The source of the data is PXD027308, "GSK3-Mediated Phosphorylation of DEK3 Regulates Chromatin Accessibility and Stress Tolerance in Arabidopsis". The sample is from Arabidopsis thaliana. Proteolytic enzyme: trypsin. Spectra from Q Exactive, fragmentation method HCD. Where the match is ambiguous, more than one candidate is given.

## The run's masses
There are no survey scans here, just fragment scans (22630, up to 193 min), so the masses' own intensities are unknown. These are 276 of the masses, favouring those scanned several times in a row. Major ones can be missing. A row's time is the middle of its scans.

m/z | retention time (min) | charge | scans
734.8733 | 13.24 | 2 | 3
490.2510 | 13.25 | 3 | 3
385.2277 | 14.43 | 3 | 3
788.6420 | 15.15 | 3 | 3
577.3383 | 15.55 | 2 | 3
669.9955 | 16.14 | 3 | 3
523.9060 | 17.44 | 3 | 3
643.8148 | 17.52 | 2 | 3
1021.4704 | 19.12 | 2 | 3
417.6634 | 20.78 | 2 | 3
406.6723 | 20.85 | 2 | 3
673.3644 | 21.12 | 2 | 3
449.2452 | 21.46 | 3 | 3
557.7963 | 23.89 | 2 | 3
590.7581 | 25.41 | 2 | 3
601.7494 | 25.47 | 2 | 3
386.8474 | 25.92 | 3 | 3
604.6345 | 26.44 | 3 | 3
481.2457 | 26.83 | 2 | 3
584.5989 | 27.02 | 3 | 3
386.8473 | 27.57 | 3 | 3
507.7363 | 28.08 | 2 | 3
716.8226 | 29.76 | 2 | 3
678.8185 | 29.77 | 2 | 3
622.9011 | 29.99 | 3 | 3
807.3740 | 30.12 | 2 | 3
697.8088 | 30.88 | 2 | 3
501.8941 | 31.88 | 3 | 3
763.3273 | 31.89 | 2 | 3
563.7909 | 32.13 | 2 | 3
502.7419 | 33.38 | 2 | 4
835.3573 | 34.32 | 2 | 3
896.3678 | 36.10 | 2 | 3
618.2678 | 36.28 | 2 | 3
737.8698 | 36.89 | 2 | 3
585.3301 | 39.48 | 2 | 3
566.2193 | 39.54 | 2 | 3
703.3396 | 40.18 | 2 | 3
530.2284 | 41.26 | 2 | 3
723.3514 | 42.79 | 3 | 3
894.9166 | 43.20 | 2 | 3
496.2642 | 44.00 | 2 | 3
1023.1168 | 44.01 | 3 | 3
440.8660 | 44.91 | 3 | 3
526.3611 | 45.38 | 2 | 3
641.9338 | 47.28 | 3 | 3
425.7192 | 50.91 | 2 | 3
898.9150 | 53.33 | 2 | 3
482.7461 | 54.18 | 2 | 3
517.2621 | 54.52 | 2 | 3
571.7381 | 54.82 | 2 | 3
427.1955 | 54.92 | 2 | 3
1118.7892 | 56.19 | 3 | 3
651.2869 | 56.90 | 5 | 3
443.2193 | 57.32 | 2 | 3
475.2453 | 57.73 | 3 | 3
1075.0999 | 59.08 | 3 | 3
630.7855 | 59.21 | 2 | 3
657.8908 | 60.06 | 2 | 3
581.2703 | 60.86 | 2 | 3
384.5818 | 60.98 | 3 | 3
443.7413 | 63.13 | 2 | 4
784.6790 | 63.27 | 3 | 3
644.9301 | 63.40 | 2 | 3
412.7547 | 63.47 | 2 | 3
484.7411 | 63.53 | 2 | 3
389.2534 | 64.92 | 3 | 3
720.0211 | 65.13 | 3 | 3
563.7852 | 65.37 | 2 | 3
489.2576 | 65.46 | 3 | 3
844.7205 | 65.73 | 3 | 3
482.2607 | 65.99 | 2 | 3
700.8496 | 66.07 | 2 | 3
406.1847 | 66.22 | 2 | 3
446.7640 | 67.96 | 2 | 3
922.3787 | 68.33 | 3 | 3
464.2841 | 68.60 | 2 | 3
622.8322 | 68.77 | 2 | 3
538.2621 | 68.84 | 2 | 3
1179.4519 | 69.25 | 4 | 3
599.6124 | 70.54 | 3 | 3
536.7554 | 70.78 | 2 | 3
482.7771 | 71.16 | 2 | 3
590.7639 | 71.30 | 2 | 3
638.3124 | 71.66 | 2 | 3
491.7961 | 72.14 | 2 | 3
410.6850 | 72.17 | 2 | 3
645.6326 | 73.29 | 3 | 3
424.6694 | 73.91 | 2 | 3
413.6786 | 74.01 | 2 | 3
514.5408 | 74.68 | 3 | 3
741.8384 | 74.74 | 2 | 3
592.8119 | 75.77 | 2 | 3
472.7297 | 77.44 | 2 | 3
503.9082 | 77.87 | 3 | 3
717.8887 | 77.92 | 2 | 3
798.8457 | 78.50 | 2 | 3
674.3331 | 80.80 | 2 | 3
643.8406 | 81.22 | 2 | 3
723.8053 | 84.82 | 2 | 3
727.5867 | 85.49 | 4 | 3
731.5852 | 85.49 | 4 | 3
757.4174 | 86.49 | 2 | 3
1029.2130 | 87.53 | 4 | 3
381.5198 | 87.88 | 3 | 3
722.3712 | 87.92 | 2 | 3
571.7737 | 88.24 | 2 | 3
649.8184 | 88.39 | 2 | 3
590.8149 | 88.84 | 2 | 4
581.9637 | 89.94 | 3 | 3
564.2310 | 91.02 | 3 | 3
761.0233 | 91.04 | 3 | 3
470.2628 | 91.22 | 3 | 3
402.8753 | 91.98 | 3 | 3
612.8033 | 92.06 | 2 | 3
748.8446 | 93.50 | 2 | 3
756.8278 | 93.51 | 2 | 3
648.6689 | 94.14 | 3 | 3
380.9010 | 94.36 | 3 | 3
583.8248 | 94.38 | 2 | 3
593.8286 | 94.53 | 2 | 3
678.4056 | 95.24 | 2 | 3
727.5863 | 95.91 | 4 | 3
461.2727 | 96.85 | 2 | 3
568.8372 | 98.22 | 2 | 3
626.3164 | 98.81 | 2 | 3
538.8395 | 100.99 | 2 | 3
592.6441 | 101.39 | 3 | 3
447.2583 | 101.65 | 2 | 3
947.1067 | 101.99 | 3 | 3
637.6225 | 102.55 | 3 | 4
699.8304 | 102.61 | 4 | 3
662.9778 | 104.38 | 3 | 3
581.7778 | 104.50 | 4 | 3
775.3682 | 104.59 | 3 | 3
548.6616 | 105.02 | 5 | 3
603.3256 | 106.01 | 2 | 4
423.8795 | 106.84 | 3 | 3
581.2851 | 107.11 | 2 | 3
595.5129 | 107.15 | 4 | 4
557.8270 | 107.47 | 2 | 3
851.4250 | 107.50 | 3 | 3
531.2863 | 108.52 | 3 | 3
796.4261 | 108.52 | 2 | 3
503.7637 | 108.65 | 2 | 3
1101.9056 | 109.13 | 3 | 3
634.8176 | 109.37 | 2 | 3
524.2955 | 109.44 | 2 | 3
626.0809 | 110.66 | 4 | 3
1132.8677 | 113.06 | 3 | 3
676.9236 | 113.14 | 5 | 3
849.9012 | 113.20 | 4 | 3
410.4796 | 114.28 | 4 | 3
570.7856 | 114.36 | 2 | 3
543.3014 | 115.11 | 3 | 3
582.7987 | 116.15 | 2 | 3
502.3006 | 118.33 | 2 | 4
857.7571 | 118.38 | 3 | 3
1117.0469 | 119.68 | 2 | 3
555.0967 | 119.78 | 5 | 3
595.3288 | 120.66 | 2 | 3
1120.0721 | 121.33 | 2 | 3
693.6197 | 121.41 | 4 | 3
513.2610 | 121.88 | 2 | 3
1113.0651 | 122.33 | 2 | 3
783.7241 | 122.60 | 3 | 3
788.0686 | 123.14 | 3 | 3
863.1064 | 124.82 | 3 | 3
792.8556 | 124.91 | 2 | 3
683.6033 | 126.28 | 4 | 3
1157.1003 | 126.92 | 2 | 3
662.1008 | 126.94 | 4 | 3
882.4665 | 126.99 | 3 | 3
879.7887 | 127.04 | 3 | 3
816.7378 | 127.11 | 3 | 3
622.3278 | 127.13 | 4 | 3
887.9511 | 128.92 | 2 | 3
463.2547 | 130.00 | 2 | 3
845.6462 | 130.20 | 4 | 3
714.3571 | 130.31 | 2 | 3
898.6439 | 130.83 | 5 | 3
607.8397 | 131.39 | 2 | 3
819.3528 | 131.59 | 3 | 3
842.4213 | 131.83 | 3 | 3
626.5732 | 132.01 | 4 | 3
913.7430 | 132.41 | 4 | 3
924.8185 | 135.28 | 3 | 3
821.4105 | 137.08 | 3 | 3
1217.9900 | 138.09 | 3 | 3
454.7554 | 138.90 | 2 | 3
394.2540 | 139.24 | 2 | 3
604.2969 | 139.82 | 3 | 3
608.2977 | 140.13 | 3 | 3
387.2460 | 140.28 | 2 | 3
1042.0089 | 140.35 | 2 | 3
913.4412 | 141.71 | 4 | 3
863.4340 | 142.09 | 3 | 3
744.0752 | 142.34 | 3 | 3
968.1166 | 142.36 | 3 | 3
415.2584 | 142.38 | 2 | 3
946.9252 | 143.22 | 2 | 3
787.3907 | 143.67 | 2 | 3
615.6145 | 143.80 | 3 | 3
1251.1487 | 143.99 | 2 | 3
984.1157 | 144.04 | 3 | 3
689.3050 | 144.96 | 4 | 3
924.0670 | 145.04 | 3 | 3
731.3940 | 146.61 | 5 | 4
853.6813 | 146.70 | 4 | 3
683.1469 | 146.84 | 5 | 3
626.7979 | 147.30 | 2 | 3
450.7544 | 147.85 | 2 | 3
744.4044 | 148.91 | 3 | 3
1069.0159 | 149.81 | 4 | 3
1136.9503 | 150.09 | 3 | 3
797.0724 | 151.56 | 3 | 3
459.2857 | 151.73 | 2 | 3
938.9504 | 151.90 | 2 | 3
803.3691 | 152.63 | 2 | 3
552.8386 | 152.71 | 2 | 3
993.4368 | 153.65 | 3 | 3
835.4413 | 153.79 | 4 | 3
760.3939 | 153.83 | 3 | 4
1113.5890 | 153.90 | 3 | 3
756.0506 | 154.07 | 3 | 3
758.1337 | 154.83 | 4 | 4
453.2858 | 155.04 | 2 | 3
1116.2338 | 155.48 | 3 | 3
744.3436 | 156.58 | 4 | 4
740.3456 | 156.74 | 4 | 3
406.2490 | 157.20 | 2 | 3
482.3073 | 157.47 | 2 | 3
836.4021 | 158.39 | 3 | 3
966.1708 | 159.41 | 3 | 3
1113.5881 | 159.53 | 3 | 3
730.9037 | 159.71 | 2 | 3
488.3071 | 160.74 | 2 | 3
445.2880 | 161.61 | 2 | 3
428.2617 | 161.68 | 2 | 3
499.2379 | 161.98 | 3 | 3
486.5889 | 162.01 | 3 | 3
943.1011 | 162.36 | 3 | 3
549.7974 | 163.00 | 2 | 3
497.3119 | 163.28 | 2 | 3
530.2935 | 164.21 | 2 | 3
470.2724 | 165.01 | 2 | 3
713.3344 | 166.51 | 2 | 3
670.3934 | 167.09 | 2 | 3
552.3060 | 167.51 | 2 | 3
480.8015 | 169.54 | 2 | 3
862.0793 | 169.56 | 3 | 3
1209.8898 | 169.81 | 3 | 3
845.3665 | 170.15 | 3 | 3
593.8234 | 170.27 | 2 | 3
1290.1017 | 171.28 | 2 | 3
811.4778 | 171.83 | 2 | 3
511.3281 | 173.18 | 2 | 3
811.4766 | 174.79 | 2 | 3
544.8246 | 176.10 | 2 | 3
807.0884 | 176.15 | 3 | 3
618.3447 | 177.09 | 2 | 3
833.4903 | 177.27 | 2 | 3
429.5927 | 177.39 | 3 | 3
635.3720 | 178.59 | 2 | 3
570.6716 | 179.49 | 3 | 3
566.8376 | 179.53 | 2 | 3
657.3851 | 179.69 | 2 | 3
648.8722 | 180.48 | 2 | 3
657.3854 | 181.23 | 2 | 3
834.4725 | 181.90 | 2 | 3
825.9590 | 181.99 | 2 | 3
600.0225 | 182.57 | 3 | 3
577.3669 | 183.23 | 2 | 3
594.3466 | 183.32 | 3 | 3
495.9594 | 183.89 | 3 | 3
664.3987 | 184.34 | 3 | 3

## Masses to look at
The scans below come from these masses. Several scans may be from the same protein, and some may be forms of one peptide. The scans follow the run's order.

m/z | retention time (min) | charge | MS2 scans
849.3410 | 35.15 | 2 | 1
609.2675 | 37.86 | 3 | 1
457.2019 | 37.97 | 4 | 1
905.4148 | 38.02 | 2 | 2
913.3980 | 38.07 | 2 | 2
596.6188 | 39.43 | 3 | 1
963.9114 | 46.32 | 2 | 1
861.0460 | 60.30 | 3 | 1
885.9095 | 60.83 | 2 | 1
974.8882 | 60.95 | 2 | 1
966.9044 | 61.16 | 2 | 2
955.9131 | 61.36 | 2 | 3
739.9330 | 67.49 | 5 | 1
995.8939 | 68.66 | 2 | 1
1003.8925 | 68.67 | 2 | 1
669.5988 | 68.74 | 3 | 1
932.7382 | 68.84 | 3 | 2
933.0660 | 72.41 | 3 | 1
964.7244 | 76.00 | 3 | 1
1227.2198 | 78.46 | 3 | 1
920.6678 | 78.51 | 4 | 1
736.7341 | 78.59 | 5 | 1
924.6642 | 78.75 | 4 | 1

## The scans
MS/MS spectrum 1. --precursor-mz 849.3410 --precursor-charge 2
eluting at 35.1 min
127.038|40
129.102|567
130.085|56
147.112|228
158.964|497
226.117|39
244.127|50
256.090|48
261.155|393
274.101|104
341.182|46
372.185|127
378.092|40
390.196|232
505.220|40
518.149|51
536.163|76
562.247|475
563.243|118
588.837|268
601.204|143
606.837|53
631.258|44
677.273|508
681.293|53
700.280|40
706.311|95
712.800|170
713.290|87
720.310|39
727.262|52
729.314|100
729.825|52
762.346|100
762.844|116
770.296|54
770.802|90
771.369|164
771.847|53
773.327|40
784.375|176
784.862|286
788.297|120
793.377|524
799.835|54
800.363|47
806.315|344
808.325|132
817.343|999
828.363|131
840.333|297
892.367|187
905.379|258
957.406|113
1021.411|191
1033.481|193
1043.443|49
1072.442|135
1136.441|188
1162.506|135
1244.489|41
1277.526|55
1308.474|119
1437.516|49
Ranked matches:
* GTDM(ox)DEKVEN(deam)GDENK (99%)
Assignments:
817.343 → precursor-CH4SO²⁺
129.102 → y1-H2O
677.273 → y6
562.247 → y5
261.155 → y2
806.315 → y7
840.333 → precursor-H2O²⁺
905.379 → y8
390.196 → y3
147.112 → y1
1033.481 → y9
1021.411 → b9
1136.441 → b10
892.367 → b8
712.800 → y12²⁺
601.204 → b6-CH4SO
1072.442 → b10-CH4SO
1162.506 → y10
828.363 → b8-CH4SO
372.185 → y3-H2O
788.297 → y7-H2O
1308.474 → b12
957.406 → b9-CH4SO
274.101 → b3
770.802 → y13²⁺ isotope
536.163 → b5
130.085 → y1-NH3
1277.526 → y11
770.296 → y13²⁺
518.149 → b5-H2O
244.127 → y2-NH3
1437.516 → b13
256.090 → b3-H2O
1244.489 → b12-CH4SO
378.092 → DM(ox)D internal
505.220 → y4

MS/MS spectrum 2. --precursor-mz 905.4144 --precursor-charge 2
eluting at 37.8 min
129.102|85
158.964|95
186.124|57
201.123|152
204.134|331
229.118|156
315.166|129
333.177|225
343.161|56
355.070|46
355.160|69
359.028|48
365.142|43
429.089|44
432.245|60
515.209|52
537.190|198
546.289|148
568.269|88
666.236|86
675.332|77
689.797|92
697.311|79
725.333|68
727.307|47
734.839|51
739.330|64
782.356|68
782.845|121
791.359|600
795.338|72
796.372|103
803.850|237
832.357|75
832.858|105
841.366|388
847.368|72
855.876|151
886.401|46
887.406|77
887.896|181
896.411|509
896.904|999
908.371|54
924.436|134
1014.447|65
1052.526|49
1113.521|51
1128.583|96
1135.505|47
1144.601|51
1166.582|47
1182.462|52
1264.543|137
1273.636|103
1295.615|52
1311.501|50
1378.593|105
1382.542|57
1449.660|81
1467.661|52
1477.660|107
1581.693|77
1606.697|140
Ranked matches: unknown

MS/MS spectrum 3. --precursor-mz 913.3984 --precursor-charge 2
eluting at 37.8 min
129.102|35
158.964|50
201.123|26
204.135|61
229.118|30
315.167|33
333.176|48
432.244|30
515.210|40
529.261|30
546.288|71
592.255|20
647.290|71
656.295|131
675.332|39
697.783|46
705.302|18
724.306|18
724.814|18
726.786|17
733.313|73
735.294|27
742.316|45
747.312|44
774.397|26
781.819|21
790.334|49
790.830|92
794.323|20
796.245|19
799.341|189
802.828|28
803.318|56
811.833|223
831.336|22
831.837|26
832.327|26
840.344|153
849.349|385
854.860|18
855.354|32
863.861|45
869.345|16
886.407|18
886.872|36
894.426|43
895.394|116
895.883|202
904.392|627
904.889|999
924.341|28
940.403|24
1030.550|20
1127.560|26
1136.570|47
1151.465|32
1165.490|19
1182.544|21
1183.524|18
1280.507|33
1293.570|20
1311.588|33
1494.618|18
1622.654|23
Ranked matches:
* VENGDENKQVENVEGK with a calcium ion in place of two protons (+37.947 Da); the site is not settled (90%)
Assignments:
904.889 → precursor-NH3²⁺
904.392 → precursor-H2O²⁺
811.833 → b14²⁺
799.341 → y14²⁺
840.344 → b15²⁺
656.295 → y11²⁺
790.830 → y14-NH3²⁺
733.313 → y13-H2O²⁺
546.288 → y5
647.290 → y11-H2O²⁺
204.135 → y2
803.318 → b14-NH3²⁺
790.334 → y14-H2O²⁺
333.176 → y3
697.783 → b12²⁺
742.316 → y13²⁺
863.861 → y15²⁺
747.312 → b13²⁺
515.210 → b5
675.332 → y6
129.102 → y1-H2O
1280.507 → b11
315.167 → a3
1311.588 → y11
855.354 → y15-NH3²⁺
1151.465 → b10
432.244 → y4
529.261 → y5-NH3
229.118 → b2
802.828 → b14-H2O²⁺
924.341 → b8
774.397 → y7
831.837 → b15-NH3²⁺
1127.560 → y10-NH3
201.123 → a2
1622.654 → b14
831.336 → b15-H2O²⁺
1030.550 → y9
1293.570 → y11-H2O
796.245 → b7
854.860 → y15-H2O²⁺
705.302 → y12-NH3²⁺

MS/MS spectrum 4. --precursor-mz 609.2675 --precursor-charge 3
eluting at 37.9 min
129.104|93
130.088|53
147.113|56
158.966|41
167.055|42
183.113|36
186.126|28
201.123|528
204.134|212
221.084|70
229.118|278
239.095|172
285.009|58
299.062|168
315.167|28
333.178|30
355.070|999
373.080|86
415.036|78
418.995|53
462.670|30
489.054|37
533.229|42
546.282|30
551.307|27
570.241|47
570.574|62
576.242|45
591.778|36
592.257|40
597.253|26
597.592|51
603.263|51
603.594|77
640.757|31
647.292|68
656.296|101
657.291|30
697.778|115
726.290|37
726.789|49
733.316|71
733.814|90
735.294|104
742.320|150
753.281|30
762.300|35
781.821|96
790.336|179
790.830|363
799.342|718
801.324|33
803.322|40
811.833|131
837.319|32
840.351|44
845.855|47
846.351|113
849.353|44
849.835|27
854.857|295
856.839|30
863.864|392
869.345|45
Same neutral mass as scan 3, at another charge and at about the same time. Recurring here: that scan's b14²⁺, b15²⁺, y2, y3, y11²⁺, y13²⁺, y14²⁺ and y15²⁺.
Ranked matches:
* VENGDENKQVENVEGK with a calcium ion in place of two protons (+37.947 Da) (unlocalised) (90%)
Assignments:
799.342 → y14²⁺
201.123 → a2
863.864 → y15²⁺
790.830 → y14-NH3²⁺
854.857 → y15-H2O²⁺
229.118 → b2
204.134 → y2
790.336 → y14-H2O²⁺
742.320 → y13²⁺
811.833 → b14²⁺
697.778 → b12²⁺
656.296 → y11²⁺
733.814 → y13-NH3²⁺
603.594 → precursor-NH3³⁺
733.316 → y13-H2O²⁺
647.292 → y11-H2O²⁺
147.113 → y1
130.088 → y1-NH3
603.263 → precursor-H2O³⁺
576.242 → y15³⁺
840.351 → b15²⁺
533.229 → y14³⁺
803.322 → b14-NH3²⁺
640.757 → b11²⁺
333.178 → y3
462.670 → b8²⁺
315.167 → a3
186.126 → y2-H2O

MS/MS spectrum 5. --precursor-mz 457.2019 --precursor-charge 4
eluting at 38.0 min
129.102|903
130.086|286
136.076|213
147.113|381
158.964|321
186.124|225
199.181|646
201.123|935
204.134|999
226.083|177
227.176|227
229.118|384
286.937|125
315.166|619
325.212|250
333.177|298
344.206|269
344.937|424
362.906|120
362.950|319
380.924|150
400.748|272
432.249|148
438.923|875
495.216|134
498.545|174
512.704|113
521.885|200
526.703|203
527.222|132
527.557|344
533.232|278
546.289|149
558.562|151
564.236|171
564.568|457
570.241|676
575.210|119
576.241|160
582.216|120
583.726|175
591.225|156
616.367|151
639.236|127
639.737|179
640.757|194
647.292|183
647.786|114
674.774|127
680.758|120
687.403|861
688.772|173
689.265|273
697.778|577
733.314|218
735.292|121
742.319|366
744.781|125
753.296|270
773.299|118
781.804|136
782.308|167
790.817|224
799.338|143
The same neutral mass as scan 4, at another charge and at about the same time. Shared peaks include scan 4's b11²⁺, b12²⁺, y1, y2, y3, y13²⁺, y14²⁺ and y14³⁺.
Ranked matches:
* VENGDENKQVENVEGK with a calcium ion in place of two protons (+37.947 Da); the site is not settled (90%)
Assignments:
204.134 → y2
201.123 → a2
129.102 → y1-H2O
315.166 → a3
697.778 → b12²⁺
229.118 → b2
147.113 → y1
742.319 → y13²⁺
333.177 → y3
130.086 → y1-NH3
533.232 → y14³⁺
689.265 → b12-NH3²⁺
186.124 → y2-H2O
733.314 → y13-H2O²⁺
526.703 → b9²⁺
640.757 → b11²⁺
647.292 → y11-H2O²⁺
688.772 → b12-H2O²⁺
576.241 → b10²⁺
546.289 → y5
432.249 → y4
799.338 → y14²⁺
495.216 → y13³⁺
647.786 → y11-NH3²⁺

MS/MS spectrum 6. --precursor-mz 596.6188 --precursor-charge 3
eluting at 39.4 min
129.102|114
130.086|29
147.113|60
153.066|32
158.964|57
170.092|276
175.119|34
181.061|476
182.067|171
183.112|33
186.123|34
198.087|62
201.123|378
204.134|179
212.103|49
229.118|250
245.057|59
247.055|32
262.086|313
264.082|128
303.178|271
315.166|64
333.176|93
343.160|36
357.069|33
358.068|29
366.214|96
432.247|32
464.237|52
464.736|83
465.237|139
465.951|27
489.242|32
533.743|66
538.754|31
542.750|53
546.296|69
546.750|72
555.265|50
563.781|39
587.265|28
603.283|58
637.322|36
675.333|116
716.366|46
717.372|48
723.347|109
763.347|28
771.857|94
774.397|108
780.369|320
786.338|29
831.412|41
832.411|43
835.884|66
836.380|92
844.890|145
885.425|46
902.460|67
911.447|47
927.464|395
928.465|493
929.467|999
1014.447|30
Relative to scan 5, this peptide measures about 37.94 Da lighter. Recurring here: that scan's b2, y1, y2, y3 and y4. Shifted by that mass, divided by the ion's charge: that scan's y13²⁺ to 723.347, y14²⁺ to 780.369.
Ranked matches:
* VENGDENKQVENVEGK (99%)
Assignments:
201.123 → a2
780.369 → y14²⁺
229.118 → b2
204.134 → y2
844.890 → y15²⁺
675.333 → y6
129.102 → y1-H2O
723.347 → y13²⁺
774.397 → y7
771.857 → y14-NH3²⁺
333.176 → y3
836.380 → y15-NH3²⁺
902.460 → y8
835.884 → y15-H2O²⁺
315.166 → a3
147.113 → y1
885.425 → y8-NH3
343.160 → b3
637.322 → y11²⁺
186.123 → y2-H2O
432.247 → y4
1014.447 → b9
130.086 → y1-NH3

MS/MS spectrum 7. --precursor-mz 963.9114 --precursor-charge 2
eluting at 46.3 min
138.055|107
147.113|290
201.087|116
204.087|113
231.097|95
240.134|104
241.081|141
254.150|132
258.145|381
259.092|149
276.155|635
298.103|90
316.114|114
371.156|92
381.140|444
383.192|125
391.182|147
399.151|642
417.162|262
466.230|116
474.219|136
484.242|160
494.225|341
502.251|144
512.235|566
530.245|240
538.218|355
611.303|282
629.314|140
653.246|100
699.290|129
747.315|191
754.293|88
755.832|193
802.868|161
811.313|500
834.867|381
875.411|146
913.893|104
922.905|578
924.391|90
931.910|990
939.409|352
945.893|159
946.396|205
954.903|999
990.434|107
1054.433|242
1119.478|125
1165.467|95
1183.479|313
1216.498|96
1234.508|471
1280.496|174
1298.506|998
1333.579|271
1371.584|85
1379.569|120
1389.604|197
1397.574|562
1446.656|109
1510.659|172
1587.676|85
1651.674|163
Ranked matches:
* EEGTLVDEDKGTDM(ox)DEK (99%)
Assignments:
954.903 → precursor-H2O²⁺
1298.506 → y11
931.910 → precursor-CH4SO²⁺
399.151 → b4-H2O
276.155 → y2
512.235 → b5-H2O
1397.574 → y12
811.313 → y7
1234.508 → y11-CH4SO
834.867 → y15²⁺
258.145 → y2-H2O
538.218 → y4
939.409 → y8
1183.479 → y10
147.113 → y1
611.303 → b6-H2O
1333.579 → y12-CH4SO
417.162 → b4
1054.433 → y9
530.245 → b5
1389.604 → b13
755.832 → y13²⁺
747.315 → y13-NH3²⁺
1280.496 → y11-H2O
1510.659 → y13
1651.674 → b15
802.868 → y15-CH4SO²⁺
259.092 → b2
391.182 → y3
875.411 → y8-CH4SO
502.251 → a5
241.081 → b2-H2O
629.314 → b6
474.219 → y4-CH4SO
699.290 → y12²⁺
1119.478 → y10-CH4SO
1379.569 → y12-H2O
316.114 → b3
1446.656 → y13-CH4SO
990.434 → y9-CH4SO
653.246 → y5
231.097 → a2
1165.467 → y10-H2O
298.103 → b3-H2O
754.293 → y6
1587.676 → b15-CH4SO
1371.584 → b13-H2O

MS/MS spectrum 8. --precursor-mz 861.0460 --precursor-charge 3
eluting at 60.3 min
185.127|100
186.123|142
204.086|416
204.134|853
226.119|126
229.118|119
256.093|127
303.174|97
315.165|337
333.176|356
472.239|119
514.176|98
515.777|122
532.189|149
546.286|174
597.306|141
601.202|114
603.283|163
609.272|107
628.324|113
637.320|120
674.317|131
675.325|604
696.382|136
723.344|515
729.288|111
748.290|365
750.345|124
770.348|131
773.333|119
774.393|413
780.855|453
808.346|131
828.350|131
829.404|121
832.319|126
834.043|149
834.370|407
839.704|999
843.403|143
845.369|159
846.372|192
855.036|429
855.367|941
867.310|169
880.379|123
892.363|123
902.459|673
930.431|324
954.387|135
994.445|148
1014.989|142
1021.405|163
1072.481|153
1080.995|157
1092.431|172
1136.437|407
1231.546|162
Relative to scan 1, this peptide measures about 883.45 Da heavier. The peaks in common include scan 1's b8, b9 and b10.
Ranked matches:
* GTDM(ox)DEKVEN(deam)GDENKQVENVEGK (99%)
Assignments:
839.704 → precursor-CH4SO³⁺
855.367 → precursor-NH3³⁺
204.134 → y2
902.459 → y8
675.325 → y6
723.344 → y13²⁺
780.855 → y14²⁺
855.036 → precursor-H2O³⁺
774.393 → y7
1136.437 → b10
333.176 → y3
315.165 → y3-H2O
546.286 → y5
1021.405 → b9
845.369 → y15²⁺
1080.995 → y19²⁺
1072.481 → y19-NH3²⁺
186.123 → y2-H2O
808.346 → y21³⁺
256.093 → b3-H2O
892.363 → b8
515.777 → y9²⁺
637.320 → y11²⁺
472.239 → DEKV internal
229.118 → VE internal
628.324 → y11-H2O²⁺

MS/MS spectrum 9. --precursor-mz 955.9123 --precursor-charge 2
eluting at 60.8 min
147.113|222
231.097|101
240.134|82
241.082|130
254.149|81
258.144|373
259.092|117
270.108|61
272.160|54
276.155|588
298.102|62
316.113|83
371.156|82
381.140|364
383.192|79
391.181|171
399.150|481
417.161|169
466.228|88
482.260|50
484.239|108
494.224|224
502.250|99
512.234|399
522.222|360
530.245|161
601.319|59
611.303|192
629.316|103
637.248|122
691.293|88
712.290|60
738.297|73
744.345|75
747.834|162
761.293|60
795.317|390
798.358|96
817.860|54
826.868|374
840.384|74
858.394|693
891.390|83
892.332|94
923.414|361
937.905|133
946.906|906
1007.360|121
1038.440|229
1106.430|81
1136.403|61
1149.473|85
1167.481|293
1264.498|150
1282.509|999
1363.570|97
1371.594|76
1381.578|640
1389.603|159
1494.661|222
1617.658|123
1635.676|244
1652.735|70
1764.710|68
Compared with scan 7, the neutral mass is about 16.00 Da lighter. Shared peaks include scan 7's b3, b4, b5, b6, b13, y1, y2 and y3. Shifted by that mass: scan 7's b15 to 1635.676, y4 to 522.222, y5 to 637.248, y6 to 738.297, y7 to 795.317.
Ranked matches:
* EEGTLVDEDKGTDMDEK (99%)
Assignments:
1282.509 → y11
946.906 → precursor-H2O²⁺
1381.578 → y12
276.155 → y2
399.150 → b4-H2O
512.234 → b5-H2O
795.317 → y7
826.868 → y15²⁺
258.144 → y2-H2O
923.414 → y8
522.222 → y4
1167.481 → y10
1635.676 → b15
1038.440 → y9
147.113 → y1
1494.661 → y13
611.303 → b6-H2O
391.181 → y3
417.161 → b4
747.834 → y13²⁺
530.245 → b5
1389.603 → b13
1264.498 → y11-H2O
241.082 → b2-H2O
1617.658 → b15-H2O
637.248 → y5
259.092 → b2
629.316 → b6
231.097 → a2
502.250 → a5
1363.570 → y12-H2O
798.358 → y14²⁺
691.293 → y12²⁺
1149.473 → y10-H2O
891.390 → y16²⁺
316.113 → b3
254.149 → GTL-H2O internal
1371.594 → b13-H2O
744.345 → b7
738.297 → y6
1652.735 → y15
1764.710 → b16
298.102 → b3-H2O
601.319 → a6
817.860 → y15-H2O²⁺
272.160 → GTL internal

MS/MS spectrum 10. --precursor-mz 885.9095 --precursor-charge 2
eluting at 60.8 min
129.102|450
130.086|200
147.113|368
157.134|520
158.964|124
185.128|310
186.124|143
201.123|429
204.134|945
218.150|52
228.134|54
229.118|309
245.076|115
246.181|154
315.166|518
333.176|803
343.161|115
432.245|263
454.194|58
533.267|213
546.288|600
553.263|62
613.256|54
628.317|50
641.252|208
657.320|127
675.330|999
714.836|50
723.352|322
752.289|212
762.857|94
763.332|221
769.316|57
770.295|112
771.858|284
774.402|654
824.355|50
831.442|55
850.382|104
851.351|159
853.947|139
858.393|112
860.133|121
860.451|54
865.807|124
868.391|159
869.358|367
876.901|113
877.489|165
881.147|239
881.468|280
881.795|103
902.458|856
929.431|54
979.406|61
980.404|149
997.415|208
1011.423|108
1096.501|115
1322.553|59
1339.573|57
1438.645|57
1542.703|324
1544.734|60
Compared with scan 6, this peptide measures about 17.03 Da lighter. The peaks in common include scan 6's b3, y1, y2, y3, y4, y6, y7 and y8. Shifted by that mass, divided by the ion's charge: that scan's b9 to 997.415, y13²⁺ to 714.836, y14²⁺ to 771.858.
Ranked matches:
* VENGDEN(-nh3)KQVENVEGK (65%)
* something else (35%)
Assignments:
675.330 → y6
204.134 → y2
902.458 → y8
333.176 → y3
774.402 → y7
546.288 → y5
315.166 → a3
129.102 → y1-H2O
201.123 → a2
147.113 → y1
869.358 → b8
1542.703 → y14
229.118 → b2
771.858 → y14²⁺
432.245 → y4
997.415 → b9
130.086 → y1-NH3
851.351 → b8-H2O
980.404 → b9-NH3
186.124 → y2-H2O
657.320 → y6-H2O
343.161 → b3
245.076 → DE internal
876.901 → precursor-H2O²⁺
979.406 → b9-H2O
1322.553 → b12-NH3
1339.573 → b12
1438.645 → b13
228.134 → QV internal
714.836 → y13²⁺

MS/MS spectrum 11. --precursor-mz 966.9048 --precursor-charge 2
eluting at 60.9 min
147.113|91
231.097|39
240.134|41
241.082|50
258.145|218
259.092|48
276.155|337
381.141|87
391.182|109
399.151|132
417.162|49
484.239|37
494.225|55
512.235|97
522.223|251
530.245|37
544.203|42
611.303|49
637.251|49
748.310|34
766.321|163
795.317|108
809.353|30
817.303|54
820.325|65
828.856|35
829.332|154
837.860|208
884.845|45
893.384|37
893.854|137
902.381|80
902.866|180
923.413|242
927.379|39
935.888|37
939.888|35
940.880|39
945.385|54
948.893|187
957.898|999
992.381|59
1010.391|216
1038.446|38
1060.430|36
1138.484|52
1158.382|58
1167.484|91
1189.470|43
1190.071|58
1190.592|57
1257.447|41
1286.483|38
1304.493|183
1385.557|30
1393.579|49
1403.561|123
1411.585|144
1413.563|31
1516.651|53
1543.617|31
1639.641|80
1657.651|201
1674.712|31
Relative to scan 9, this peptide measures about 21.99 Da heavier. The peaks in common include that scan's y2, y3, y4, y5, y7, y8, y9 and y10. Moved by the same mass: scan 9's b7 to 766.321, b13 to 1411.585, b15 to 1657.651, y11 to 1304.493, y12 to 1403.561.
Ranked matches:
* EEGTLVDEDKGTDMDEK with a sodium ion in place of a proton (+21.982 Da); the site is not settled (90%)
Assignments:
957.898 → precursor-H2O²⁺
276.155 → y2
522.223 → y4
923.413 → y8
258.145 → y2-H2O
1010.391 → b9
837.860 → y15²⁺
1657.651 → b15
1304.493 → y11
766.321 → b7
829.332 → b15²⁺
1411.585 → b13
893.854 → b16²⁺
399.151 → b4-H2O
1403.561 → y12
391.182 → y3
795.317 → y7
512.235 → b5-H2O
147.113 → y1
1167.484 → y10
1639.641 → b15-H2O
902.381 → y16²⁺
820.325 → b15-H2O²⁺
992.381 → b9-H2O
1516.651 → y13
1138.484 → b10
241.082 → b2-H2O
417.162 → b4
637.251 → y5
611.303 → b6-H2O
1393.579 → b13-H2O
259.092 → b2
884.845 → b16-H2O²⁺
231.097 → a2
1038.446 → y9
1286.483 → y11-H2O
530.245 → b5
893.384 → y16-H2O²⁺
828.856 → y15-H2O²⁺
748.310 → b7-H2O
1674.712 → y15
1385.557 → y12-H2O
809.353 → y14²⁺

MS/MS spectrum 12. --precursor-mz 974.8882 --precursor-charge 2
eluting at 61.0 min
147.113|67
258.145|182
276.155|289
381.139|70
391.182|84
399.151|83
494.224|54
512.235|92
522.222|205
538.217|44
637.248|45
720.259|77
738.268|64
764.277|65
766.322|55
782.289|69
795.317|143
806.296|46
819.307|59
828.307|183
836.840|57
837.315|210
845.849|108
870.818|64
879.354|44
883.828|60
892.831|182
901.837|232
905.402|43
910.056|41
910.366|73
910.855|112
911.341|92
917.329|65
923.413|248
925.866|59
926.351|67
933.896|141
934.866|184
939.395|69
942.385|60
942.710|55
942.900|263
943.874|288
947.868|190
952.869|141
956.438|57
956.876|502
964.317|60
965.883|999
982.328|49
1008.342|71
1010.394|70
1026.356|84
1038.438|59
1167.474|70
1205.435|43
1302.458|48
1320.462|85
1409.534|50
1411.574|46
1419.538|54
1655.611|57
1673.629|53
Against scan 9, the neutral mass is about 37.95 Da heavier. The peaks in common include scan 9's y2, y3, y4, y5, y7, y8, y9 and y10. Moved by the same mass, divided by the ion's charge: that scan's b7 to 782.289, b15 to 1673.629, y11 to 1320.462, y12 to 1419.538, y15²⁺ to 845.849.
Ranked matches:
* EEGTLVDEDKGTDMDEK, carrying a calcium ion in place of two protons (+37.947 Da) at an undetermined site (90%)
Assignments:
965.883 → precursor-H2O²⁺
276.155 → y2
923.413 → y8
901.837 → b16²⁺
837.315 → b15²⁺
522.222 → y4
828.307 → b15-H2O²⁺
892.831 → b16-H2O²⁺
258.145 → y2-H2O
795.317 → y7
845.849 → y15²⁺
512.235 → b5-H2O
911.341 → b8
1320.462 → y11
391.182 → y3
1026.356 → b9
399.151 → b4-H2O
910.366 → y16²⁺
1008.342 → b9-H2O
1167.474 → y10
782.289 → b7
147.113 → y1
764.277 → b7-H2O
1038.438 → y9
1655.611 → b15-H2O
836.840 → y15-H2O²⁺
1419.538 → y12
1673.629 → b15
1409.534 → b13-H2O
1302.458 → y11-H2O
637.248 → y5
905.402 → y8-H2O

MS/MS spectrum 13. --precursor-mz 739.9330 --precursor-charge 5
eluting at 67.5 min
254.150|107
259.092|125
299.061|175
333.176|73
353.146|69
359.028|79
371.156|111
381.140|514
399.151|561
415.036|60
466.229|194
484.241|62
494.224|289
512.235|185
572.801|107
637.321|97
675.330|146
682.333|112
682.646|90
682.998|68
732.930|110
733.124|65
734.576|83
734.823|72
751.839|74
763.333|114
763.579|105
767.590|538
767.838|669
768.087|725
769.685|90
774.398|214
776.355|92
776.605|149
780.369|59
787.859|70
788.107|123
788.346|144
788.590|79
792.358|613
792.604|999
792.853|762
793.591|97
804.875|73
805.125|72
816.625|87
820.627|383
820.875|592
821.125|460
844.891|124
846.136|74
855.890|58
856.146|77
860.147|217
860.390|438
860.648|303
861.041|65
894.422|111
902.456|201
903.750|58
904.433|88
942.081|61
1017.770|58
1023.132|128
Compared with scan 8, the neutral mass is about 1114.51 Da heavier. Shared peaks include that scan's y3, y6, y7, y8 and y11²⁺.
Ranked matches:
* EEGTLVDEDKGTDM(ox)DEKVENGDENKQVENVEGK (90%)
Assignments:
399.151 → b4-H2O
774.398 → y7
902.456 → y8
512.235 → b5-H2O
675.330 → y6
259.092 → b2
844.891 → y15²⁺
682.333 → y18³⁺
894.422 → y16²⁺
572.801 → y10²⁺
637.321 → y11²⁺
769.685 → y20³⁺
333.176 → y3
780.369 → y14²⁺

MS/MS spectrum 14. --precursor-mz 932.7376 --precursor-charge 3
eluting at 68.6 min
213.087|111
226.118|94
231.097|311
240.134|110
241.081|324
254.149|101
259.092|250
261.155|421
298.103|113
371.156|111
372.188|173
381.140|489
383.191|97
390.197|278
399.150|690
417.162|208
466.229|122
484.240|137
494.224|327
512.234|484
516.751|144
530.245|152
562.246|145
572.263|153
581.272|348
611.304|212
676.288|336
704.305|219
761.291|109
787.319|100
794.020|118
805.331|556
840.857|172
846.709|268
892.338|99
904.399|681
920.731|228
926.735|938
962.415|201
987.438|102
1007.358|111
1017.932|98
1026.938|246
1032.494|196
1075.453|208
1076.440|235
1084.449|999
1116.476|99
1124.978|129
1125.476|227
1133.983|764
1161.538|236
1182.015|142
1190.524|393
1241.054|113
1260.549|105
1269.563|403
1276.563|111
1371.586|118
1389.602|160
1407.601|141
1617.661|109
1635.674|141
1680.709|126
Relative to scan 9, this peptide measures about 885.38 Da heavier. The peaks in common include scan 9's b2, b4, b5, b13 and b15. Shifted by that mass: scan 9's y1 to 1032.494 (y9 here), y2 to 1161.538 (y10 here), y3 to 1276.563 (y11 here), y4 to 1407.601 (y12 here), y7 to 1680.709 (y15 here).
Ranked matches:
* EEGTLVDEDKGTDMDEKVENGDENK (99%)
Assignments:
1084.449 → y19²⁺
926.735 → precursor-H2O³⁺
1133.983 → y20²⁺
399.150 → b4-H2O
904.399 → y8
805.331 → y7
512.234 → b5-H2O
261.155 → y2
1269.563 → y23²⁺
1190.524 → y21²⁺
581.272 → y10²⁺
676.288 → y6
241.081 → b2-H2O
231.097 → a2
390.197 → y3
846.709 → y23³⁺
259.092 → b2
1026.938 → y18²⁺
1161.538 → y10
1125.476 → y20-NH3²⁺
704.305 → y12²⁺
611.304 → b6-H2O
1075.453 → y19-H2O²⁺
417.162 → b4
962.415 → y17²⁺
1032.494 → y9
372.188 → y3-H2O
840.857 → y15²⁺
1389.602 → b13
572.263 → y10-H2O²⁺
530.245 → b5
562.246 → y5
516.751 → y9²⁺
1182.015 → y21-NH3²⁺
1407.601 → y12
1635.674 → b15
1124.978 → y20-H2O²⁺
1680.709 → y15
1371.586 → b13-H2O
298.103 → b3-H2O
1241.054 → y22²⁺
1276.563 → y11
1617.661 → b15-H2O
1260.549 → y23-H2O²⁺
987.438 → b18-H2O²⁺
787.319 → y7-H2O
1017.932 → y18-H2O²⁺

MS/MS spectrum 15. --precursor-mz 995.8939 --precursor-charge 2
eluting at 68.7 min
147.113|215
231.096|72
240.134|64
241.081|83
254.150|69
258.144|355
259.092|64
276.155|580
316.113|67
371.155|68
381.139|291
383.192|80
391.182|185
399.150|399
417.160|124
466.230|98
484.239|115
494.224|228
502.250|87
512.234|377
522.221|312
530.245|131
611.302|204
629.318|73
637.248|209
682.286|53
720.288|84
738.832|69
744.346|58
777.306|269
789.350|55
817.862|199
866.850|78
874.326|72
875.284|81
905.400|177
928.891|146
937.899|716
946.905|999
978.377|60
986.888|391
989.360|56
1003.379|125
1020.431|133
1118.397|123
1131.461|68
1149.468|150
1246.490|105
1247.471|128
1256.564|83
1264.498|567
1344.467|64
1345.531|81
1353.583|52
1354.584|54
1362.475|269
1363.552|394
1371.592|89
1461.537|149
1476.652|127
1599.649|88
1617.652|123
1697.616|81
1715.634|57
Against scan 9, this peptide measures about 79.96 Da heavier. Recurring here: that scan's b5, b6, b7, y1, y2, y3, y4 and y5. Shifted by that mass: that scan's b15 to 1715.634, y7 to 875.284, y8 to 1003.379, y9 to 1118.397, y11 to 1362.475.
Ranked matches:
* EEGTLVDEDKGT(ph)DMDEK (99%)
Assignments:
946.905 → precursor-H3PO4²⁺
276.155 → y2
1264.498 → y11-H3PO4
399.150 → b4-H2O
986.888 → precursor-H2O²⁺
512.234 → b5-H2O
258.144 → y2-H2O
522.221 → y4
777.306 → y7-H3PO4
1362.475 → y11
147.113 → y1
637.248 → y5
611.302 → b6-H2O
817.862 → y15-H3PO4²⁺
391.182 → y3
905.400 → y8-H3PO4
1149.468 → y10-H3PO4
1461.537 → y12
1020.431 → y9-H3PO4
530.245 → b5
1476.652 → y13-H3PO4
1003.379 → y8
417.160 → b4
1118.397 → y9
1617.652 → b15-H3PO4
1371.592 → b13-H3PO4
502.250 → a5
720.288 → y6-H3PO4
241.081 → b2-H2O
1256.564 → b12-H3PO4
875.284 → y7
1697.616 → b15-H2O
866.850 → y15²⁺
629.318 → b6
231.096 → a2
738.832 → y13-H3PO4²⁺
316.113 → b3
259.092 → b2
1344.467 → y11-H2O
744.346 → b7
1715.634 → b15
789.350 → y14-H3PO4²⁺
682.286 → y12-H3PO4²⁺

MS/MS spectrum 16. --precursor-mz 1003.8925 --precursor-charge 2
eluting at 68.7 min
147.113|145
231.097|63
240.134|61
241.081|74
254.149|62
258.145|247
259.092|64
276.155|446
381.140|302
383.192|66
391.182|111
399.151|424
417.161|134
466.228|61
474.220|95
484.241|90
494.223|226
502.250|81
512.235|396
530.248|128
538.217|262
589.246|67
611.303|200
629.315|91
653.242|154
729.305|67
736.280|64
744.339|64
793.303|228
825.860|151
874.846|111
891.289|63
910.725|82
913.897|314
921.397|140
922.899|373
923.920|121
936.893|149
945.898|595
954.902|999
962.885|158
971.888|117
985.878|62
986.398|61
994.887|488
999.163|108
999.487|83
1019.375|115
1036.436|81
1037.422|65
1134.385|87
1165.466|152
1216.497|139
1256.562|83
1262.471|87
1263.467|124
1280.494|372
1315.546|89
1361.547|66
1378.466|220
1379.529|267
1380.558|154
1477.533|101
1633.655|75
Compared with scan 15, the neutral mass is about 16.00 Da heavier. Recurring here: scan 15's b2, b4, b5, b6, b7, y1, y2 and y3. Moved by the same mass: that scan's y4 to 538.217, y5 to 653.242, y7 to 891.289, y8 to 1019.375, y9 to 1134.385.
Ranked matches:
* EEGTLVDEDKGT(ph)DM(ox)DEK (98%)
Assignments:
954.902 → precursor-H3PO4²⁺
994.887 → precursor-H2O²⁺
276.155 → y2
399.151 → b4-H2O
512.235 → b5-H2O
1280.494 → y11-H3PO4
538.217 → y4
258.145 → y2-H2O
793.303 → y7-H3PO4
1378.466 → y11
611.303 → b6-H2O
653.242 → y5
1165.466 → y10-H3PO4
825.860 → y15-H3PO4²⁺
147.113 → y1
921.397 → y8-H3PO4
417.161 → b4
530.248 → b5
971.888 → precursor-CH4SO²⁺
1019.375 → y8
391.182 → y3
874.846 → y15²⁺
1477.533 → y12
474.220 → y4-CH4SO
629.315 → b6
1134.385 → y9
1256.562 → b12-H3PO4
502.250 → a5
1036.436 → y9-H3PO4
1633.655 → b15-H3PO4
241.081 → b2-H2O
589.246 → y5-CH4SO
259.092 → b2
744.339 → b7
736.280 → y6-H3PO4
231.097 → a2
891.289 → y7

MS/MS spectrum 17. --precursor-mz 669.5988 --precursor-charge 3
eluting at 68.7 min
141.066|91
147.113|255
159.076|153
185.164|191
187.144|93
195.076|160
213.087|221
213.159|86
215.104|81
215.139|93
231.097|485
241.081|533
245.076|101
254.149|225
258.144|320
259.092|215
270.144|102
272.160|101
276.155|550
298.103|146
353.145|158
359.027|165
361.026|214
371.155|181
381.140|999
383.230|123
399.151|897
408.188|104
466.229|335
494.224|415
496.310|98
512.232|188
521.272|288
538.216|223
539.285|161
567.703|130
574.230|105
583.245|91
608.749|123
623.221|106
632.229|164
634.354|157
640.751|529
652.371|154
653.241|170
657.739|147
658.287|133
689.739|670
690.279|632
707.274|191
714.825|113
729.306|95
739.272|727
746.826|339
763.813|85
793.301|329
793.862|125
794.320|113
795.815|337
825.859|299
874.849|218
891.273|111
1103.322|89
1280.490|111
The same neutral mass as scan 16, at another charge and at about the same time. The peaks in common include scan 16's b2, y1, y2, y4, y5, y7 and y15²⁺.
Ranked matches:
* EEGTLVDEDKGT(ph)DM(ox)DEK (95%)
Assignments:
399.151 → b4-H2O
739.272 → y12²⁺
689.739 → y11²⁺
690.279 → y12-H3PO4²⁺
276.155 → y2
241.081 → b2-H2O
640.751 → y11-H3PO4²⁺
231.097 → a2
746.826 → y13-H3PO4²⁺
795.815 → y13²⁺
793.301 → y7-H3PO4
258.144 → y2-H2O
825.859 → y15-H3PO4²⁺
147.113 → y1
254.149 → GTL-H2O internal
538.216 → y4
874.849 → y15²⁺
259.092 → b2
185.164 → LV-CO internal
707.274 → y12-CH4SO²⁺
512.232 → b5-H2O
653.241 → y5
632.229 → y10²⁺
159.076 → GT internal
657.739 → y11-CH4SO²⁺
298.103 → b3-H2O
567.703 → y9²⁺
1280.490 → y11-H3PO4
891.273 → y7
623.221 → y10-H2O²⁺
272.160 → GTL internal
245.076 → DE internal
215.139 → TL internal
187.144 → TL-CO internal
141.066 → GT-H2O internal
213.159 → LV internal
763.813 → y13-CH4SO²⁺
215.104 → VD internal

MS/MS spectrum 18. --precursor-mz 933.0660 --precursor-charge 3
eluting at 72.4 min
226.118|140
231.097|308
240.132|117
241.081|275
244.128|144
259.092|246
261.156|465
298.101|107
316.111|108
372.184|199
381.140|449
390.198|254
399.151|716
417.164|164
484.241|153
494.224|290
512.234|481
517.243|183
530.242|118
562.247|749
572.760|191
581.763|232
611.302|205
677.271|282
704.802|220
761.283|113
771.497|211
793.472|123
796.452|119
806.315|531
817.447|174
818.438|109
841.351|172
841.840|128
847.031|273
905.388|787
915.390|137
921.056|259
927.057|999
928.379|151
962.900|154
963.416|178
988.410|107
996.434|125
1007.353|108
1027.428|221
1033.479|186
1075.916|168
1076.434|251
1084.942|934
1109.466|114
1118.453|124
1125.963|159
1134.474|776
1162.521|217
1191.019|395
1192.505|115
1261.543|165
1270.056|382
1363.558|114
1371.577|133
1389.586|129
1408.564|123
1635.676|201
Relative to scan 14, this peptide measures about 0.99 Da heavier. Shared peaks include that scan's b2, b4, b5, b13, b15, y2, y3 and y5. Moved by the same mass, divided by the ion's charge: scan 14's y6 to 677.271, y7 to 806.315, y8 to 905.388, y9 to 1033.479, y9²⁺ to 517.243.
Ranked matches:
* EEGTLVDEDKGTDMDEKVEN(deam)GDENK (99%)
Assignments:
927.057 → precursor-H2O³⁺
1084.942 → y19²⁺
905.388 → y8
1134.474 → y20²⁺
562.247 → y5
399.151 → b4-H2O
806.315 → y7
512.234 → b5-H2O
261.156 → y2
1191.019 → y21²⁺
1270.056 → y23²⁺
231.097 → a2
677.271 → y6
241.081 → b2-H2O
390.198 → y3
1076.434 → y19-NH3²⁺
259.092 → b2
581.763 → y10²⁺
1027.428 → y18²⁺
704.802 → y12²⁺
1162.521 → y10
611.302 → b6-H2O
1635.676 → b15
372.184 → y3-H2O
572.760 → y10-H2O²⁺
1033.479 → y9
517.243 → y9²⁺
841.351 → y15²⁺
1261.543 → y23-NH3²⁺
417.164 → b4
1125.963 → y20-NH3²⁺
962.900 → y17²⁺
244.128 → y2-NH3
1371.577 → b13-H2O
1389.586 → b13
996.434 → b18²⁺
530.242 → b5
1109.466 → b20-H2O²⁺
316.111 → b3
988.410 → b9
298.101 → b3-H2O

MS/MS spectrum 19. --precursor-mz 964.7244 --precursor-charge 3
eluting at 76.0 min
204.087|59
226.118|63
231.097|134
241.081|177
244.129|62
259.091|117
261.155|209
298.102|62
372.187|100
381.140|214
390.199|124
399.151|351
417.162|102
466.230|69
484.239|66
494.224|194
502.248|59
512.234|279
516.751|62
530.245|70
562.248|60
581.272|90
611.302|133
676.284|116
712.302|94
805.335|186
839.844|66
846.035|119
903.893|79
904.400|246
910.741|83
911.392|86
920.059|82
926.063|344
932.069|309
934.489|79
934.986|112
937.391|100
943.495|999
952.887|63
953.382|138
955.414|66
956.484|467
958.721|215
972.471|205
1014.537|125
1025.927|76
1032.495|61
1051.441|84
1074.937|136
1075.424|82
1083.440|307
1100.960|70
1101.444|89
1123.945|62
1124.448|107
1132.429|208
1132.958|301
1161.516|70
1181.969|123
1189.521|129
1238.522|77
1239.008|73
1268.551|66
Relative to scan 17, this peptide measures about 885.38 Da heavier. The peaks in common include scan 17's b2. Moved by the same mass, divided by the ion's charge: that scan's y1 to 1032.495 (y9 here), y11²⁺ to 1132.429 (y19²⁺ here), y12²⁺ to 1181.969 (y20²⁺ here), y13²⁺ to 1238.522 (y21²⁺ here).
Ranked matches:
* EEGTLVDEDKGT(ph)DM(ox)DEKVENGDENK (95%)
Assignments:
399.151 → b4-H2O
932.069 → precursor-H3PO4³⁺
1083.440 → y19-H3PO4²⁺
1132.958 → y20-H3PO4²⁺
512.234 → b5-H2O
904.400 → y8
958.721 → precursor-H2O³⁺
261.155 → y2
1132.429 → y19²⁺
805.335 → y7
241.081 → b2-H2O
953.382 → y16²⁺ isotope
231.097 → a2
611.302 → b6-H2O
1189.521 → y21-H3PO4²⁺
390.199 → y3
1181.969 → y20²⁺
259.091 → b2
676.284 → y6
417.162 → b4
372.187 → y3-H2O
712.302 → y12²⁺
581.272 → y10²⁺
903.893 → y16-H3PO4²⁺
1238.522 → y21²⁺
1025.927 → y18-H3PO4²⁺
530.245 → b5
1268.551 → y23-H3PO4²⁺
839.844 → y15-H3PO4²⁺
952.887 → y16²⁺
298.102 → b3-H2O
516.751 → y9²⁺
244.129 → y2-NH3
1032.495 → y9
562.248 → y5
502.248 → a5

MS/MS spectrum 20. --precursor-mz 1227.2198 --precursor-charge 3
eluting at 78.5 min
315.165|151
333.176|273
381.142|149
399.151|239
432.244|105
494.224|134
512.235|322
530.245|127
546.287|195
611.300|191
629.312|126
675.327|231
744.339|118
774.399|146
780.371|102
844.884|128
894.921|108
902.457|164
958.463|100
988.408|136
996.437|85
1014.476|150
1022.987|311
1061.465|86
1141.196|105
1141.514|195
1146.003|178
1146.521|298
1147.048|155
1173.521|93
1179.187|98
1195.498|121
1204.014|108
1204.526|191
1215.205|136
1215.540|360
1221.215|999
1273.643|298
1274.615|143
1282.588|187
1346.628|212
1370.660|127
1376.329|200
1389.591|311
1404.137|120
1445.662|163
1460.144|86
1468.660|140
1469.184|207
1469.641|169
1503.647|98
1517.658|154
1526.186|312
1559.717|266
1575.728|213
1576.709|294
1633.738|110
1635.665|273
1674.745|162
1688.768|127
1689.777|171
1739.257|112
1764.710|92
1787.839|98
Relative to scan 13, this peptide measures about 15.99 Da lighter. The peaks in common include that scan's y3, y6, y7, y8, y14²⁺ and y15²⁺.
Ranked matches:
* EEGTLVDEDKGTDMDEKVENGDENKQVENVEGK (99%)
Assignments:
1221.215 → precursor-H2O³⁺
512.235 → b5-H2O
1526.186 → y27²⁺
1389.591 → b13
1022.987 → y18²⁺
1273.643 → y11
1635.665 → b15
333.176 → y3
1559.717 → y14
399.151 → b4-H2O
675.327 → y6
1575.728 → y28²⁺
1346.628 → y24²⁺
546.287 → y5
611.300 → b6-H2O
1282.588 → y23²⁺
1689.777 → y15 isotope
902.457 → y8
1445.662 → y13
1517.658 → y27-NH3²⁺
315.165 → y3-H2O
1014.476 → y18-NH3²⁺
774.399 → y7
1468.660 → y26²⁺
988.408 → b9
844.884 → y15²⁺
1688.768 → y15
530.245 → b5
1370.660 → y12-H2O
629.312 → b6
1195.498 → b22-NH3²⁺
1404.137 → y25²⁺
744.339 → b7
1204.014 → b22²⁺
432.244 → y4
780.371 → y14²⁺
958.463 → y17²⁺
1787.839 → y16
1173.521 → b11
1764.710 → b16
1460.144 → y26-NH3²⁺
996.437 → b18²⁺

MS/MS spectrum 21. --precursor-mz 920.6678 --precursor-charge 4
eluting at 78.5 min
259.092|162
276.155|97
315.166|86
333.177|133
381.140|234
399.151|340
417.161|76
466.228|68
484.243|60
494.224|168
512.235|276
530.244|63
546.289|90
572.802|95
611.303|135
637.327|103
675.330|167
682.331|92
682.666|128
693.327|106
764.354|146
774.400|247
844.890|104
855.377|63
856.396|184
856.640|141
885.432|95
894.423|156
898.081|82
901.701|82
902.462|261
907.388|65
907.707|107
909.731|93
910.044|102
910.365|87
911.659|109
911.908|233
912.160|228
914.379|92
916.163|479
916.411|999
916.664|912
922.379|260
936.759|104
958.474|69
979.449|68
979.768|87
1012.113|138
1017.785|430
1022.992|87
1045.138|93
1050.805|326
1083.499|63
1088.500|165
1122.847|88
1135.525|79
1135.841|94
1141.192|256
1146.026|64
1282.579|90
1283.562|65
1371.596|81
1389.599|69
Same neutral mass as scan 20, at another charge and at about the same time. The peaks in common include scan 20's y5, y6, y7, y8, y15²⁺, y17²⁺, y18²⁺ and y23²⁺.
Ranked matches:
* EEGTLVDEDKGTDMDEKVENGDENKQVENVEGK (99%)
Assignments:
916.411 → precursor-NH3⁴⁺
916.664 → precursor-NH3⁴⁺ isotope
916.163 → precursor-H2O⁴⁺
1017.785 → y27³⁺
399.151 → b4-H2O
1050.805 → y28³⁺
512.235 → b5-H2O
902.462 → y8
1141.192 → y31³⁺
774.400 → y7
675.330 → y6
1088.500 → y29³⁺
259.092 → b2
894.423 → y16²⁺
764.354 → y20³⁺
611.303 → b6-H2O
333.177 → y3
682.666 → y18³⁺ isotope
844.890 → y15²⁺
637.327 → y11²⁺
572.802 → y10²⁺
885.432 → y8-NH3
682.331 → y18³⁺
546.289 → y5
1282.579 → y23²⁺
1022.992 → y18²⁺
315.166 → y3-H2O
898.081 → y24³⁺
1371.596 → b13-H2O
417.161 → b4
1389.599 → b13
958.474 → y17²⁺
979.449 → y26³⁺
1146.026 → y20²⁺
530.244 → b5

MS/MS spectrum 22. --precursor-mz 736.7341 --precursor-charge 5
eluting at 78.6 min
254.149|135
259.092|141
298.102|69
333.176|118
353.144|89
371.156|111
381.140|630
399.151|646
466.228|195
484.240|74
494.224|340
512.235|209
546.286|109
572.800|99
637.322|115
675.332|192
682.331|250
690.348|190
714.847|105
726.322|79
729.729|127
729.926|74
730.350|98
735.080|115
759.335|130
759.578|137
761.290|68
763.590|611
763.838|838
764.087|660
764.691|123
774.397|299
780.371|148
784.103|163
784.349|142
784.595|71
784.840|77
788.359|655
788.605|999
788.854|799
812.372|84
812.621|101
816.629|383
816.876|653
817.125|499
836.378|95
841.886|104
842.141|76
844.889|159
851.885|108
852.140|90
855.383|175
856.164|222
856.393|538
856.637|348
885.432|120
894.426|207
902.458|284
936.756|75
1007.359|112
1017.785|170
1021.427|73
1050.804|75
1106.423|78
The same neutral mass as scan 20, in a different charge state and at about the same time. Recurring here: scan 20's y3, y5, y6, y7, y8, y14²⁺ and y15²⁺.
Ranked matches:
* EEGTLVDEDKGTDMDEKVENGDENKQVENVEGK (99%)
Assignments:
399.151 → b4-H2O
774.397 → y7
902.458 → y8
682.331 → y18³⁺
512.235 → b5-H2O
894.426 → y16²⁺
675.332 → y6
855.383 → y23³⁺
1017.785 → y27³⁺
844.889 → y15²⁺
780.371 → y14²⁺
259.092 → b2
885.432 → y8-NH3
333.176 → y3
637.322 → y11²⁺
546.286 → y5
572.800 → y10²⁺
836.378 → y22³⁺
726.322 → b7-H2O
1050.804 → y28³⁺
298.102 → b3-H2O

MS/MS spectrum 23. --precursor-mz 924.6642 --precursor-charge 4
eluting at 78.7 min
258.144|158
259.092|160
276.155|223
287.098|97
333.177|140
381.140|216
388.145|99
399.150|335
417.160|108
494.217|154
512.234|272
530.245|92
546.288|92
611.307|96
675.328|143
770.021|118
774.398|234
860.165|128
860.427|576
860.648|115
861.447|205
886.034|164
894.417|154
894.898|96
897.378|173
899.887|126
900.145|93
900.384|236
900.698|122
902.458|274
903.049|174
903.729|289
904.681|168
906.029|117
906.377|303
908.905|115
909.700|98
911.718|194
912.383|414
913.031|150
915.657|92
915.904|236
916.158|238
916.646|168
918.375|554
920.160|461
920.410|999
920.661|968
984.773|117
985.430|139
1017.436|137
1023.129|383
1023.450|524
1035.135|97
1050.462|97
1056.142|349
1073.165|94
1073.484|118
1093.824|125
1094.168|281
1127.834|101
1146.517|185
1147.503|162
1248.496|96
The same neutral mass as scan 13, at another charge, but 11 min later. Shared peaks include that scan's b2, y3, y6, y7, y8 and y16²⁺.
Ranked matches:
* EEGTLVDEDKGTDM(ox)DEKVENGDENKQVENVEGK (90%)
Assignments:
920.410 → precursor-NH3⁴⁺
920.661 → precursor-NH3⁴⁺ isotope
920.160 → precursor-H2O⁴⁺
1023.129 → y27³⁺
1056.142 → y28³⁺
399.150 → b4-H2O
1094.168 → y29³⁺ isotope
902.458 → y8
512.234 → b5-H2O
774.398 → y7
1146.517 → y31³⁺
259.092 → b2
894.417 → y16²⁺
675.328 → y6
333.177 → y3
1093.824 → y29³⁺
984.773 → y26³⁺
417.160 → b4
287.098 → NGD internal
611.307 → b6-H2O
546.288 → y5
530.245 → b5

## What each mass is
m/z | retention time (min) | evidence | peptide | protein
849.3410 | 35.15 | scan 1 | GTDM(ox)DEKVEN(deam)GDENK | DEK3
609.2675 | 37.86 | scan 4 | VENGDENKQVENVEGK with a calcium ion in place of two protons (+37.947 Da) (unlocalised) | DEK3
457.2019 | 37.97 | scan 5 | VENGDENKQVENVEGK, carrying a calcium ion in place of two protons (+37.947 Da) at an undetermined site | DEK3
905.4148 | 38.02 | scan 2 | not assigned | -
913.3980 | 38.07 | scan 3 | VENGDENKQVENVEGK with a calcium ion in place of two protons (+37.947 Da) (unlocalised) | DEK3
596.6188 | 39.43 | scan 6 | VENGDENKQVENVEGK | DEK3
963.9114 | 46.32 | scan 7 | EEGTLVDEDKGTDM(ox)DEK | DEK3
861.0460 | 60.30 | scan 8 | GTDM(ox)DEKVEN(deam)GDENKQVENVEGK | DEK3
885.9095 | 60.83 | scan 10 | VENGDEN(-nh3)KQVENVEGK (uncertain) | DEK3, if the peptide is right
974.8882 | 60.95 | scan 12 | EEGTLVDEDKGTDMDEK + a calcium ion in place of two protons (+37.947 Da) (site open) | DEK3
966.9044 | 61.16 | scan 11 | EEGTLVDEDKGTDMDEK with a sodium ion in place of a proton (+21.982 Da); the site is not settled | DEK3
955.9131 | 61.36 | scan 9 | EEGTLVDEDKGTDMDEK | DEK3
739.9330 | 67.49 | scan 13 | EEGTLVDEDKGTDM(ox)DEKVENGDENKQVENVEGK | DEK3
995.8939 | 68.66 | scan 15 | EEGTLVDEDKGT(ph)DMDEK | DEK3
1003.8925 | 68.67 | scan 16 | EEGTLVDEDKGT(ph)DM(ox)DEK | DEK3
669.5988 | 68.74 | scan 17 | EEGTLVDEDKGT(ph)DM(ox)DEK | DEK3
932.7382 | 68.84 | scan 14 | EEGTLVDEDKGTDMDEKVENGDENK | DEK3
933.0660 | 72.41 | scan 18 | EEGTLVDEDKGTDMDEKVEN(deam)GDENK | DEK3
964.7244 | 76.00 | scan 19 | EEGTLVDEDKGT(ph)DM(ox)DEKVENGDENK | DEK3
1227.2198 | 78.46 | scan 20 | EEGTLVDEDKGTDMDEKVENGDENKQVENVEGK | DEK3
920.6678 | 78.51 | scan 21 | EEGTLVDEDKGTDMDEKVENGDENKQVENVEGK | DEK3
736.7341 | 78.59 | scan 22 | EEGTLVDEDKGTDMDEKVENGDENKQVENVEGK | DEK3
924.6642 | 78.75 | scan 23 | EEGTLVDEDKGTDM(ox)DEKVENGDENKQVENVEGK | DEK3

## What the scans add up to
- Scans 1, 3, 4, 5, 6, 7, 8, 9, 11, 12, 13, 14, 15, 16, 17, 18, 19, 20, 21, 22 and 23: 6 peptides of DEK domain-containing chromatin-associated protein 3 (DEK3, Q9SUA1). These scans cover residues 183-215 of its 763 residues. Scan 10 may belong here too.